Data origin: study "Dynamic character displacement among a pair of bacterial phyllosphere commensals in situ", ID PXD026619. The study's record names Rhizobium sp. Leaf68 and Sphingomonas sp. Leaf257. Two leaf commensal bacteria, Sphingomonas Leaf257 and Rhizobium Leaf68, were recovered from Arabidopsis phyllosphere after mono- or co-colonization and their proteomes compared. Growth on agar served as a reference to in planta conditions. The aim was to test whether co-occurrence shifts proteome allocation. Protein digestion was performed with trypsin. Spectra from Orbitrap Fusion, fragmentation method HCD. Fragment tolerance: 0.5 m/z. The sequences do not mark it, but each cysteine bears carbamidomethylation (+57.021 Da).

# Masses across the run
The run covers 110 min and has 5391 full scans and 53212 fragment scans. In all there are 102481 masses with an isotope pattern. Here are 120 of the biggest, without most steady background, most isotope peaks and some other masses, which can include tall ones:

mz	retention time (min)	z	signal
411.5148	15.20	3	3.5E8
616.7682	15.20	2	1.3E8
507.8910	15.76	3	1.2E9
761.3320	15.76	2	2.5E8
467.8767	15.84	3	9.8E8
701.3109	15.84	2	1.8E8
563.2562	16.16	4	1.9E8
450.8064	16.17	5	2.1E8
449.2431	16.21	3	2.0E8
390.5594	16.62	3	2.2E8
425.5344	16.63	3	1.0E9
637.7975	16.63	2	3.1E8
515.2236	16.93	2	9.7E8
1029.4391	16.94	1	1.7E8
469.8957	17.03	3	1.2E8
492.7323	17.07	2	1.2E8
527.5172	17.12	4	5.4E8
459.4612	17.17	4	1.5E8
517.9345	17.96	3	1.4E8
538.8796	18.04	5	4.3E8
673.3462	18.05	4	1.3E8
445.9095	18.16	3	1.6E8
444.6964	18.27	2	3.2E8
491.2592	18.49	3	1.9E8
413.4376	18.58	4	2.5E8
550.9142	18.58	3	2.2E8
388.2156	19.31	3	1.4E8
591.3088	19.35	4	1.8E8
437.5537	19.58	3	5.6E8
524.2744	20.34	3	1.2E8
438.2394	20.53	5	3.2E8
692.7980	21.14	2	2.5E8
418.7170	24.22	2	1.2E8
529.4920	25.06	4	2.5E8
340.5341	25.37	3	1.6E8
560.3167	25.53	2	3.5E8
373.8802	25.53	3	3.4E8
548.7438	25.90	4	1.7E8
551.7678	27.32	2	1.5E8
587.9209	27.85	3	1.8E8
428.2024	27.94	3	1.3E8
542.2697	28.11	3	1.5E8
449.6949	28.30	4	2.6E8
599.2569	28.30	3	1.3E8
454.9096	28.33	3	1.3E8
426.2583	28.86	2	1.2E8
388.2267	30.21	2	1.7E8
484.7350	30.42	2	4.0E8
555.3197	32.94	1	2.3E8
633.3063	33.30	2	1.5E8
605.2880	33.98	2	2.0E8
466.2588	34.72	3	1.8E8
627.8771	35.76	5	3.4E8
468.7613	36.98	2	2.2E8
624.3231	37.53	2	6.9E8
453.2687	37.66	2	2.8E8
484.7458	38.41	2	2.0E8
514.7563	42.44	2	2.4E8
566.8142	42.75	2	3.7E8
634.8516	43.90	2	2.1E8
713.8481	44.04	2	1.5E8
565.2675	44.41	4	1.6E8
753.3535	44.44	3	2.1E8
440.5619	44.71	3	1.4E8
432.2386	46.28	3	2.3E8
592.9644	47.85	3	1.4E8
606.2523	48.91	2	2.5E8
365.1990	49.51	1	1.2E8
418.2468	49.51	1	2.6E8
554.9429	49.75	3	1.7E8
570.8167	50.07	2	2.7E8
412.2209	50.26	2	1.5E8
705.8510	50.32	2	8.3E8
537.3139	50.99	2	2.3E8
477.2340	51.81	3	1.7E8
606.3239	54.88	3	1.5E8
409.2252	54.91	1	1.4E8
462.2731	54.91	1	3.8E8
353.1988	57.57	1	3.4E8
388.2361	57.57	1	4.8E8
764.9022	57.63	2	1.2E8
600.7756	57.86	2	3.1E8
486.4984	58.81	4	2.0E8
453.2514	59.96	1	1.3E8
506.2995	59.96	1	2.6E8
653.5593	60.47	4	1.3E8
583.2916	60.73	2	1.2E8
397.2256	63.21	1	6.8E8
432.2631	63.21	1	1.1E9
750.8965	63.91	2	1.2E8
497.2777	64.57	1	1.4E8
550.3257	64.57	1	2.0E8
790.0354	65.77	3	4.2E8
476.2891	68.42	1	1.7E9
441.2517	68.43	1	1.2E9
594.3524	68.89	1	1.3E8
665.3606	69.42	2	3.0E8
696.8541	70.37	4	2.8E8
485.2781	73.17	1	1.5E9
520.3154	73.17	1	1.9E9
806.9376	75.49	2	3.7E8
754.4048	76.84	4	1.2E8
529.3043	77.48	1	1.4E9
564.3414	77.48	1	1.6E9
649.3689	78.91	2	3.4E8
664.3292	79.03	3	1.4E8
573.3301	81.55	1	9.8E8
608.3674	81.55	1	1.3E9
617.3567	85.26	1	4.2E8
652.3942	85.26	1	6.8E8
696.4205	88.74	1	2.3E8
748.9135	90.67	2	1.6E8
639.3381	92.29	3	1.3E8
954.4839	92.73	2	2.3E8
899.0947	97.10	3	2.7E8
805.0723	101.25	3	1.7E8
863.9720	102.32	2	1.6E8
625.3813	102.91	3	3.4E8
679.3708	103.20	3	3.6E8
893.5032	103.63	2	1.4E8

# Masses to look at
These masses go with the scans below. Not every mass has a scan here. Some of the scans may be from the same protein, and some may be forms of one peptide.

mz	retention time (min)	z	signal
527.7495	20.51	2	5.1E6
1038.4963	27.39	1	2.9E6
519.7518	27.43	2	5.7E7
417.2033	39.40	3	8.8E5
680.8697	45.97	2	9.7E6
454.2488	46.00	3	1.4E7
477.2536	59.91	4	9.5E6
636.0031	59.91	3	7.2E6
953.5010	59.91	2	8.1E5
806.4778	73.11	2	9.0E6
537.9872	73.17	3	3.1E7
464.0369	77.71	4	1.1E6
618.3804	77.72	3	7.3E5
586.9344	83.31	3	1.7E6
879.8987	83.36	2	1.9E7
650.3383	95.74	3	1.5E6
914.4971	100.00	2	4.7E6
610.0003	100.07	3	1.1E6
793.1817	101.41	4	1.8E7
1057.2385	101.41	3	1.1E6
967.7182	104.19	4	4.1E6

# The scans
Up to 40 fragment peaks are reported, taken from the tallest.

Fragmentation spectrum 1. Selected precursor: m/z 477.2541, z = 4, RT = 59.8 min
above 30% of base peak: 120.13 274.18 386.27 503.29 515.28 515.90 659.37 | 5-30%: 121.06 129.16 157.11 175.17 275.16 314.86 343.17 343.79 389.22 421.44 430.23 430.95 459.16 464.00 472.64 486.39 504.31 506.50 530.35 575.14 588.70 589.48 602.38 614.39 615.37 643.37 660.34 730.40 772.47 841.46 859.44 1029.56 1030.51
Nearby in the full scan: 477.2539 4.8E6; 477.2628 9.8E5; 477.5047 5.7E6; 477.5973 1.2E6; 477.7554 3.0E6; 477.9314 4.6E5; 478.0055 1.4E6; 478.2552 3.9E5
Best match: AIHHALESLGFAGVNDVR
How sure: 99%
Protein: Phosphoribosylformylglycinamidine synthase subunit PurS (purS, A0A147IT07, Sphingomonas sanguinis)
Assigned peaks:
120.13 → imm F
157.11 → a2 or y1-H2O
175.17 → y1
274.18 → y2
389.22 → y3
430.23 → b8++
459.16 → b4
503.29 → y4
504.31 → y4 isotope
506.50 → b10-H2O++
515.28 → b10++
530.35 → b5
588.70 → b11++
602.38 → y5
643.37 → b6
659.37 → y6
660.34 → y6 isotope
730.40 → y7
772.47 → b7
841.46 → b8-H2O
859.44 → b8
1029.56 → b10
1030.51 → b10 isotope

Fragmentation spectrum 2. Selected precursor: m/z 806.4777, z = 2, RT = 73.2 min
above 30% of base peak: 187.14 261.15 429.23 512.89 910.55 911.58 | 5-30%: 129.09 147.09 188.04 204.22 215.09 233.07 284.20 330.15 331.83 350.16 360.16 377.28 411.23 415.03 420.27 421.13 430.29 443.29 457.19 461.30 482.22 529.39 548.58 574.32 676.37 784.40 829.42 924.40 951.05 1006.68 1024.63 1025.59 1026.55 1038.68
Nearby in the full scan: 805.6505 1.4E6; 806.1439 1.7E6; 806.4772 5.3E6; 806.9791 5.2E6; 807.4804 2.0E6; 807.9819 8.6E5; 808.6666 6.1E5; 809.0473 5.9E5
Best match: IFVTLKPGVLDPQGK
How sure: 99%
Protein: Phosphoribosylformylglycinamidine synthase subunit PurS (purS, A0A147IT07, Sphingomonas sanguinis)
Assigned peaks:
129.09 → y1-H2O
147.09 → y1
187.14 → y2-NH3
204.22 → y2
233.07 → a2
261.15 → b2
360.16 → b3
411.23 → y4-H2O
429.23 → y4
430.29 → y4 isotope
443.29 → b4-H2O
461.30 → b4
574.32 → b5
676.37 → y13++
910.55 → y9
911.58 → y9 isotope
1038.68 → y10

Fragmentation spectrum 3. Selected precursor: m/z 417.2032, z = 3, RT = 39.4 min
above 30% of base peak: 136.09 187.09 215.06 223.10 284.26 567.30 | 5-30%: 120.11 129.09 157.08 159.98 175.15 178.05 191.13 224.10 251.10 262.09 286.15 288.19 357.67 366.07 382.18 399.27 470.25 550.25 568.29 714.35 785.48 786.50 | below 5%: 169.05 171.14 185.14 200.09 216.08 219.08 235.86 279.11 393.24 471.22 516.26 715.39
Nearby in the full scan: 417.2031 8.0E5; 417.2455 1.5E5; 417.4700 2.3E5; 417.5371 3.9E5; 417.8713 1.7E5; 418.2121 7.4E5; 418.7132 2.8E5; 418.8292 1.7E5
Best match: unidentified

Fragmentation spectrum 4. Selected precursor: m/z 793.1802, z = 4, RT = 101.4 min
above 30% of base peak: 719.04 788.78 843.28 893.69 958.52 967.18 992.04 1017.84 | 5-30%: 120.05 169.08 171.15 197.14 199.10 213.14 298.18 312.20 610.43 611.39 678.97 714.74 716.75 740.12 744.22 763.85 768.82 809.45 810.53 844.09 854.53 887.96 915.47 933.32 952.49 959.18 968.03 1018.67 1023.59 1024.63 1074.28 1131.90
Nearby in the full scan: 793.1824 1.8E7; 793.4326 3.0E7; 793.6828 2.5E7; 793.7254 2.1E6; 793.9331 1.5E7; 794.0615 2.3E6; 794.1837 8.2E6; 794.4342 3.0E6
Best match: VPTPDVSLVDLTFTPARDTTKEEVNAILK
How sure: 99%
Protein: Glyceraldehyde-3-phosphate dehydrogenase (gapA, A0A147J2A9, Sphingomonas sanguinis)
Assigned peaks:
120.05 → imm F
169.08 → a2
197.14 → b2
298.18 → b3
678.97 → y18+++
716.75 → y19+++
788.78 → precursor-H2O++++
809.45 → b8
843.28 → y15++
854.53 → y23+++
893.69 → y16++
915.47 → y8
933.32 → b26+++
958.52 → y26+++
967.18 → y17++
992.04 → y27+++
1017.84 → y18++
1023.59 → b10
1024.63 → b10 isotope
1074.28 → y19++
1131.90 → y20++

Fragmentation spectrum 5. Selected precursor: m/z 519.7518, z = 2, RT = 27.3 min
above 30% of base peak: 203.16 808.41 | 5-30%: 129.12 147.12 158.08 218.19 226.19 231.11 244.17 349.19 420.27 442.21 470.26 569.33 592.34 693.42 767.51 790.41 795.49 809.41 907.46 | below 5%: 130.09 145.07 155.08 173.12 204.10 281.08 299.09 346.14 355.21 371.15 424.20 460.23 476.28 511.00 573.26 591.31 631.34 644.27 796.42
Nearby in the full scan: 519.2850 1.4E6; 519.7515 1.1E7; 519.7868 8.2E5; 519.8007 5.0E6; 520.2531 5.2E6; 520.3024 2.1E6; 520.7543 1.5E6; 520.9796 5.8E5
Best match: MVDTATAMAK
How sure: 99%
Protein: Glyceraldehyde-3-phosphate dehydrogenase (gapA, A0A147J2A9, Sphingomonas sanguinis)
Assigned peaks:
129.12 → y1-H2O
147.12 → y1
203.16 → a2
218.19 → y2
231.11 → b2
346.14 → b3
349.19 → y3
420.27 → y4
591.31 → a6
592.34 → y6
693.42 → y7
790.41 → y8-H2O
808.41 → y8
809.41 → y8 isotope
907.46 → y9

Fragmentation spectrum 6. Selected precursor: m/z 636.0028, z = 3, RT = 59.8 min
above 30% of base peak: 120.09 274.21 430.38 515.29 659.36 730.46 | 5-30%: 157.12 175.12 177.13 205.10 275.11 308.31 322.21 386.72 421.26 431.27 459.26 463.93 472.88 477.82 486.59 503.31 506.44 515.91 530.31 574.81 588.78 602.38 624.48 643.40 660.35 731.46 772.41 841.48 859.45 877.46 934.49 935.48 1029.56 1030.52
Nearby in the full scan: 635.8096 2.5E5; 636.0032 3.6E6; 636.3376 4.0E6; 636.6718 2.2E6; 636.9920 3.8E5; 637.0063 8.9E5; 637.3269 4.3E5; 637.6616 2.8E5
The same neutral mass as scan 1, in a different charge state and at about the same time. Recurring here: that scan's b10++, b11++, y1, y2, y4, y5, y6 and y7.
Best match: AIHHALESLGFAGVNDVR
How sure: 99%
Protein: Phosphoribosylformylglycinamidine synthase subunit PurS (purS, A0A147IT07, Sphingomonas sanguinis)
Assigned peaks:
120.09 → imm F
175.12 → y1
274.21 → y2
322.21 → b3
386.72 → b7++
430.38 → b8++
459.26 → b4
477.82 → b9-H2O++
486.59 → b9++
503.31 → y4
506.44 → b10-H2O++
515.29 → b10++
530.31 → b5
574.81 → y16+++
588.78 → b11++
602.38 → y5
624.48 → b12++
643.40 → b6
659.36 → y6
660.35 → y6 isotope
730.46 → y7
731.46 → y7 isotope
772.41 → b7
841.48 → b8-H2O
859.45 → b8
877.46 → y8
934.49 → y9
935.48 → y9 isotope
1029.56 → b10
1030.52 → b10 isotope

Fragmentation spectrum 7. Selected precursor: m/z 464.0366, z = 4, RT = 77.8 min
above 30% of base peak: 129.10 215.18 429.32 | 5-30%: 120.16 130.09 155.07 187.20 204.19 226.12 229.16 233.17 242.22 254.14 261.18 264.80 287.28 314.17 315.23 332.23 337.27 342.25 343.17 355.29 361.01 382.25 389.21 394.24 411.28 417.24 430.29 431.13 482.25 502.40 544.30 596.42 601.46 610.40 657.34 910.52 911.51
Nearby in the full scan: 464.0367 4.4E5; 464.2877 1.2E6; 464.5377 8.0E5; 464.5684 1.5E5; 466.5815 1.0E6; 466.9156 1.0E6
Against scan 2, this peptide measures about 241.18 Da heavier. Shared peaks include that scan's y2, y4 and y9. Moved by the same mass: that scan's b2 to 502.40 (b4 here), b3 to 601.46 (b5 here).
Best match: LKIFVTLKPGVLDPQGK
How sure: 99%
Protein: Phosphoribosylformylglycinamidine synthase subunit PurS (purS, A0A147IT07, Sphingomonas sanguinis)
Assigned peaks:
120.16 → imm F
129.10 → y1-H2O
204.19 → y2
215.18 → y4++
242.22 → b2
314.17 → y3-H2O
315.23 → y3-NH3 or b8+++
332.23 → y3
337.27 → b3-H2O
355.29 → b3
411.28 → y4-H2O
429.32 → y4
430.29 → y4 isotope
502.40 → b4
544.30 → y5
601.46 → b5
657.34 → y6
910.52 → y9
911.51 → y9 isotope

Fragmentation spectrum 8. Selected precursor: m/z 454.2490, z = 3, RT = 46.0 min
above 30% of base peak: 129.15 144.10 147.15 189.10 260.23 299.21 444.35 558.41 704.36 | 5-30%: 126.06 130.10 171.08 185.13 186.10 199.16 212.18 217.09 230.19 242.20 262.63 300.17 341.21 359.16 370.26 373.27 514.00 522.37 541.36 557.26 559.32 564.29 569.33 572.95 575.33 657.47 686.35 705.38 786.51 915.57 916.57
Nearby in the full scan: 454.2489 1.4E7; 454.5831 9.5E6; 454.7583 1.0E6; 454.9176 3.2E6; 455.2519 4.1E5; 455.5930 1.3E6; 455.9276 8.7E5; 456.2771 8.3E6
Best match: DTTKEEVNAILK
How sure: 99%
Protein: Glyceraldehyde-3-phosphate dehydrogenase (gapA, A0A147J2A9, Sphingomonas sanguinis)
Assigned peaks:
129.15 → y1-H2O
147.15 → y1
189.10 → a2
199.16 → b2-H2O
217.09 → b2
242.20 → y2-H2O
260.23 → y2
373.27 → y3
444.35 → y4
522.37 → y9++
541.36 → y5-NH3
557.26 → b5-H2O
558.41 → y5
559.32 → y5 isotope
572.95 → y10++
575.33 → b5
657.47 → y6
686.35 → b6-H2O
704.36 → b6
705.38 → b6 isotope
786.51 → y7
915.57 → y8
916.57 → y8 isotope

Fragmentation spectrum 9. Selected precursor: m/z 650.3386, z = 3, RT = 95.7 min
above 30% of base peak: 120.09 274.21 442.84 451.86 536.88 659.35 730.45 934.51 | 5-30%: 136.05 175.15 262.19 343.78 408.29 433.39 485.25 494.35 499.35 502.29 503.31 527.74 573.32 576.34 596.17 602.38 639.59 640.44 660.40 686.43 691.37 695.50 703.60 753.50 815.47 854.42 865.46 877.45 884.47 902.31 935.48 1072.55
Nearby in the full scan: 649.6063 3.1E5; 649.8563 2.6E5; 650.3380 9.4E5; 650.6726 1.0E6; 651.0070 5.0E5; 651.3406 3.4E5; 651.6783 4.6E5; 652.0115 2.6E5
Compared with scan 1, this peptide measures about 43.01 Da heavier. Recurring here: that scan's y1, y2, y4, y5, y6 and y7. Moved by the same mass, divided by the ion's charge: that scan's b4 to 502.29, b5 to 573.32, b6 to 686.43, b7 to 815.47, b8++ to 451.86.
Best match: (+43.01)-AIHHALESLGFAGVNDVR
How sure: 70%
Protein: Phosphoribosylformylglycinamidine synthase subunit PurS (purS, A0A147IT07, Sphingomonas sanguinis), if the peptide is right
Assigned peaks:
120.09 → imm F
175.15 → y1
274.21 → y2
343.78 → b6++
408.29 → b7++
451.86 → b8++
485.25 → y4-H2O or b4-NH3
499.35 → b9-H2O++
502.29 → b4
503.31 → y4
536.88 → b10++
573.32 → b5
602.38 → y5
659.35 → y6
660.40 → y6 isotope
686.43 → b6
730.45 → y7
815.47 → b7
877.45 → y8
884.47 → b8-H2O
934.51 → y9
935.48 → y9 isotope
1072.55 → b10

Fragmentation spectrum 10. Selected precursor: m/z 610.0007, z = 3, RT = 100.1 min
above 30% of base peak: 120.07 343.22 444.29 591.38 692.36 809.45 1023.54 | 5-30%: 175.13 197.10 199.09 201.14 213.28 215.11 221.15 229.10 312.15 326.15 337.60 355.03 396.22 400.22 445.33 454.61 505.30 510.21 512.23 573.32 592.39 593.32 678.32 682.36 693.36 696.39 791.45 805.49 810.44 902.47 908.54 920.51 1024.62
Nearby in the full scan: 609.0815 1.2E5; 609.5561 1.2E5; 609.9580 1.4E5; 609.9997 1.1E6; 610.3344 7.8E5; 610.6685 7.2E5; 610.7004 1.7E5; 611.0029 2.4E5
Relative to scan 4, the neutral mass is about 1341.71 Da lighter. Shared peaks include scan 4's b2, b8 and b10.
Best match: VPTPDVSLVDLTFTPAR
How sure: 99%
Protein: Glyceraldehyde-3-phosphate dehydrogenase (gapA, A0A147J2A9, Sphingomonas sanguinis)
Assigned peaks:
120.07 → imm F
175.13 → y1
197.10 → b2
229.10 → y2-NH3
326.15 → y3-NH3
343.22 → y3
396.22 → b8-H2O++
444.29 → y4
445.33 → y4 isotope
454.61 → b9++
510.21 → b5 or y9++
512.23 → b10++
573.32 → y5-H2O
591.38 → y5
592.39 → y5 isotope
678.32 → b7-H2O
692.36 → y6
693.36 → y6 isotope
696.39 → b7
791.45 → b8-H2O
805.49 → y7
809.45 → b8
810.44 → b8 isotope
902.47 → y8-H2O
908.54 → b9
920.51 → y8
1023.54 → b10
1024.62 → b10 isotope

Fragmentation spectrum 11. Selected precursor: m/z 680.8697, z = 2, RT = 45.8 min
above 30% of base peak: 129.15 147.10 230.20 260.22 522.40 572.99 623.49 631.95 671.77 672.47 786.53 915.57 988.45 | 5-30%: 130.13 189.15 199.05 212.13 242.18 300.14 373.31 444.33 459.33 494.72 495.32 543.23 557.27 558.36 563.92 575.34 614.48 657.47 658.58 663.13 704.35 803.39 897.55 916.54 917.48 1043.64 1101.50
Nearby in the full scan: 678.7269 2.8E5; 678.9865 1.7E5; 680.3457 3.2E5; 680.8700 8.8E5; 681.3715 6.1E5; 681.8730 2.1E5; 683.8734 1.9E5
Same neutral mass as scan 8, at another charge and at about the same time. Shared peaks include that scan's y3, y4, y5, y6, y7, y8, y9++ and y10++.
Best match: DTTKEEVNAILK
How sure: 99%
Protein: Glyceraldehyde-3-phosphate dehydrogenase (gapA, A0A147J2A9, Sphingomonas sanguinis)
Assigned peaks:
129.15 → y1-H2O
147.10 → y1
189.15 → a2
199.05 → b2-H2O
242.18 → y2-H2O
260.22 → y2
300.14 → b3-H2O
373.31 → y3
444.33 → y4
459.33 → b8++
494.72 → b9++
522.40 → y9++
557.27 → b5-H2O
558.36 → y5
563.92 → y10-H2O++
572.99 → y10++
575.34 → b5
614.48 → y11-H2O++
623.49 → y11++
657.47 → y6
658.58 → y6 isotope
671.77 → precursor-H2O++
704.35 → b6
786.53 → y7
803.39 → b7
897.55 → y8-H2O
915.57 → y8
916.54 → y8 isotope
917.48 → b8
988.45 → b9
1043.64 → y9
1101.50 → b10

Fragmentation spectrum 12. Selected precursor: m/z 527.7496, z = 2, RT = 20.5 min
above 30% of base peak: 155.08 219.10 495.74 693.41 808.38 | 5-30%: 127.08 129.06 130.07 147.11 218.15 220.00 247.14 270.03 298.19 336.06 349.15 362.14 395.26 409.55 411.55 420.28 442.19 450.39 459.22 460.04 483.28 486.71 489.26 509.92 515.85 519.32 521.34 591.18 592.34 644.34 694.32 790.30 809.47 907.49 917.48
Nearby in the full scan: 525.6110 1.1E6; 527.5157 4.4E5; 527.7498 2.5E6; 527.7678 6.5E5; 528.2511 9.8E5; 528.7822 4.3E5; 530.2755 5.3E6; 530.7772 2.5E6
Relative to scan 5, the neutral mass is about 16.00 Da heavier. Recurring here: that scan's y1, y2, y3, y4, y6, y7, y8 and y9. Moved by the same mass: scan 5's b2 to 247.14, b3 to 362.14.
Best match: M(+15.99)VDTATAMAK
How sure: 99%
Protein: Glyceraldehyde-3-phosphate dehydrogenase (gapA, A0A147J2A9, Sphingomonas sanguinis)
Assigned peaks:
129.06 → y1-H2O
147.11 → y1
218.15 → y2
219.10 → a2
247.14 → b2
349.15 → y3
362.14 → b3
420.28 → y4
521.34 → y5
592.34 → y6
693.41 → y7
694.32 → y7 isotope
790.30 → y8-H2O
808.38 → y8
809.47 → y8 isotope
907.49 → y9

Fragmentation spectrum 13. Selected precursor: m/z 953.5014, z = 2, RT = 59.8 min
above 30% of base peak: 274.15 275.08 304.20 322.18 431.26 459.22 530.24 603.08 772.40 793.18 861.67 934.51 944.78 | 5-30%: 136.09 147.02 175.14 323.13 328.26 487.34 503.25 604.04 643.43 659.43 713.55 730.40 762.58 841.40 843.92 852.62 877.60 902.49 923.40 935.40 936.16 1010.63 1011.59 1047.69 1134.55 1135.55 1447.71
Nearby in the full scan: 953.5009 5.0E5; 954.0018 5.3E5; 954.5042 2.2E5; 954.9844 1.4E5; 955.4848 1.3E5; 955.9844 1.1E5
Same neutral mass as scan 1, at another charge and at about the same time. The peaks in common include scan 1's b5, b6, b7, y1, y2, y4, y6 and y7.
Best match: AIHHALESLGFAGVNDVR
How sure: 99%
Protein: Phosphoribosylformylglycinamidine synthase subunit PurS (purS, A0A147IT07, Sphingomonas sanguinis)
Assigned peaks:
175.14 → y1
274.15 → y2
304.20 → b3-H2O
322.18 → b3
431.26 → a4
459.22 → b4
503.25 → y4
530.24 → b5
643.43 → b6
659.43 → y6
730.40 → y7
772.40 → b7
793.18 → y15++
841.40 → b8-H2O
852.62 → y16-H2O++
861.67 → y16++
877.60 → y8
934.51 → y9
935.40 → y9 isotope
944.78 → precursor-H2O++
1047.69 → y10
1134.55 → y11
1135.55 → y11 isotope
1447.71 → y14

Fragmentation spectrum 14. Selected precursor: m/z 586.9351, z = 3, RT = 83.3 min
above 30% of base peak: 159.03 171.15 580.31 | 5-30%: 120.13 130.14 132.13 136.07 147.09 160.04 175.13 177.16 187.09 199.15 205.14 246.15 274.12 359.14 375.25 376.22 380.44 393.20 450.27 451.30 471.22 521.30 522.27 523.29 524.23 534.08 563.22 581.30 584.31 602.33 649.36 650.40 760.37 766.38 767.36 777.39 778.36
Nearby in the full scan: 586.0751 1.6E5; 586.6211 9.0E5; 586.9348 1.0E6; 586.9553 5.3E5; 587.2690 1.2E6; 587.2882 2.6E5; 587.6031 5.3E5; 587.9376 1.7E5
Best match: VVSWYDNEWGFSNR
How sure: 99%
Protein: Glyceraldehyde-3-phosphate dehydrogenase (gapA, A0A147J2A9, Sphingomonas sanguinis)
Assigned peaks:
120.13 → imm F
136.07 → imm Y
159.03 → imm W
171.15 → a2
175.13 → y1
199.15 → b2
359.14 → y3-NH3
376.22 → y3
523.29 → y4
524.23 → y4 isotope
580.31 → y5
581.30 → y5 isotope
766.38 → y6
767.36 → y6 isotope

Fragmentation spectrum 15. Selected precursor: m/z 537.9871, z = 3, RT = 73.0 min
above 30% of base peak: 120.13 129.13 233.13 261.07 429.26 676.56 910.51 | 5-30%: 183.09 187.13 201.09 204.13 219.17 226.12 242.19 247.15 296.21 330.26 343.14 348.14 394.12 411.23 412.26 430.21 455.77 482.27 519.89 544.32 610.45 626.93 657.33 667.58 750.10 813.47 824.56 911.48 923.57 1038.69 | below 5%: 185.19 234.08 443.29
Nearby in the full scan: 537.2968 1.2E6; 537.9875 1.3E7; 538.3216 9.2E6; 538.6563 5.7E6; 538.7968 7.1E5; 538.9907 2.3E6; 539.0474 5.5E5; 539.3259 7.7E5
Same neutral mass as scan 2, at another charge and at about the same time. Recurring here: that scan's b2, y2, y4, y9, y10 and y13++.
Best match: IFVTLKPGVLDPQGK
How sure: 99%
Protein: Phosphoribosylformylglycinamidine synthase subunit PurS (purS, A0A147IT07, Sphingomonas sanguinis)
Assigned peaks:
120.13 → imm F
129.13 → y1-H2O
187.13 → y2-NH3
204.13 → y2
233.13 → a2
261.07 → b2
411.23 → y4-H2O
429.26 → y4
430.21 → y4 isotope
443.29 → b4-H2O
455.77 → y9++
519.89 → y10++
544.32 → y5
626.93 → y12++
657.33 → y6
667.58 → y13-H2O++
676.56 → y13++
750.10 → y14++
813.47 → y8
910.51 → y9
911.48 → y9 isotope
1038.69 → y10

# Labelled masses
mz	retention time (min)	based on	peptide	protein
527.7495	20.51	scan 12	M(+15.99)VDTATAMAK	gapA
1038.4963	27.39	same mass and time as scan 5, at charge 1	MVDTATAMAK	gapA
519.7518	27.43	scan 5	MVDTATAMAK	gapA
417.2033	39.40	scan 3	not assigned	-
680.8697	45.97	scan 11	DTTKEEVNAILK	gapA
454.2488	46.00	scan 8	DTTKEEVNAILK	gapA
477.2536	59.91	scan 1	AIHHALESLGFAGVNDVR	purS
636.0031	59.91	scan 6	AIHHALESLGFAGVNDVR	purS
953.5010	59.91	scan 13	AIHHALESLGFAGVNDVR	purS
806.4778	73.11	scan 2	IFVTLKPGVLDPQGK	purS
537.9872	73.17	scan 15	IFVTLKPGVLDPQGK	purS
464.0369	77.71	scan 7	LKIFVTLKPGVLDPQGK	purS
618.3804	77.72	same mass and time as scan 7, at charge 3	LKIFVTLKPGVLDPQGK	purS
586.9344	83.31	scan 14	VVSWYDNEWGFSNR	gapA
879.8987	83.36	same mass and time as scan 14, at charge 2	VVSWYDNEWGFSNR	gapA
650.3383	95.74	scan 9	(+43.01)-AIHHALESLGFAGVNDVR (uncertain)	purS, if the peptide is right
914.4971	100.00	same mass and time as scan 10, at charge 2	VPTPDVSLVDLTFTPAR	gapA
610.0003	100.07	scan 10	VPTPDVSLVDLTFTPAR	gapA
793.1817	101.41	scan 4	VPTPDVSLVDLTFTPARDTTKEEVNAILK	gapA
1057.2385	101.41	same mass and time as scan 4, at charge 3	VPTPDVSLVDLTFTPARDTTKEEVNAILK	gapA
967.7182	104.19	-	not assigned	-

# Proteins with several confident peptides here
- Scans 1, 2, 6, 7, 13 and 15: 3 peptides of Phosphoribosylformylglycinamidine synthase subunit PurS (purS, A0A147IT07, Sphingomonas sanguinis). These scans cover residues 3-37 of its 76 residues. Scan 9 may belong here too.
- Scans 4, 5, 8, 10, 11, 12 and 14: 5 peptides of Glyceraldehyde-3-phosphate dehydrogenase (gapA, A0A147J2A9, Sphingomonas sanguinis). These scans cover residues 235-263 and 311-334 of its 336 residues.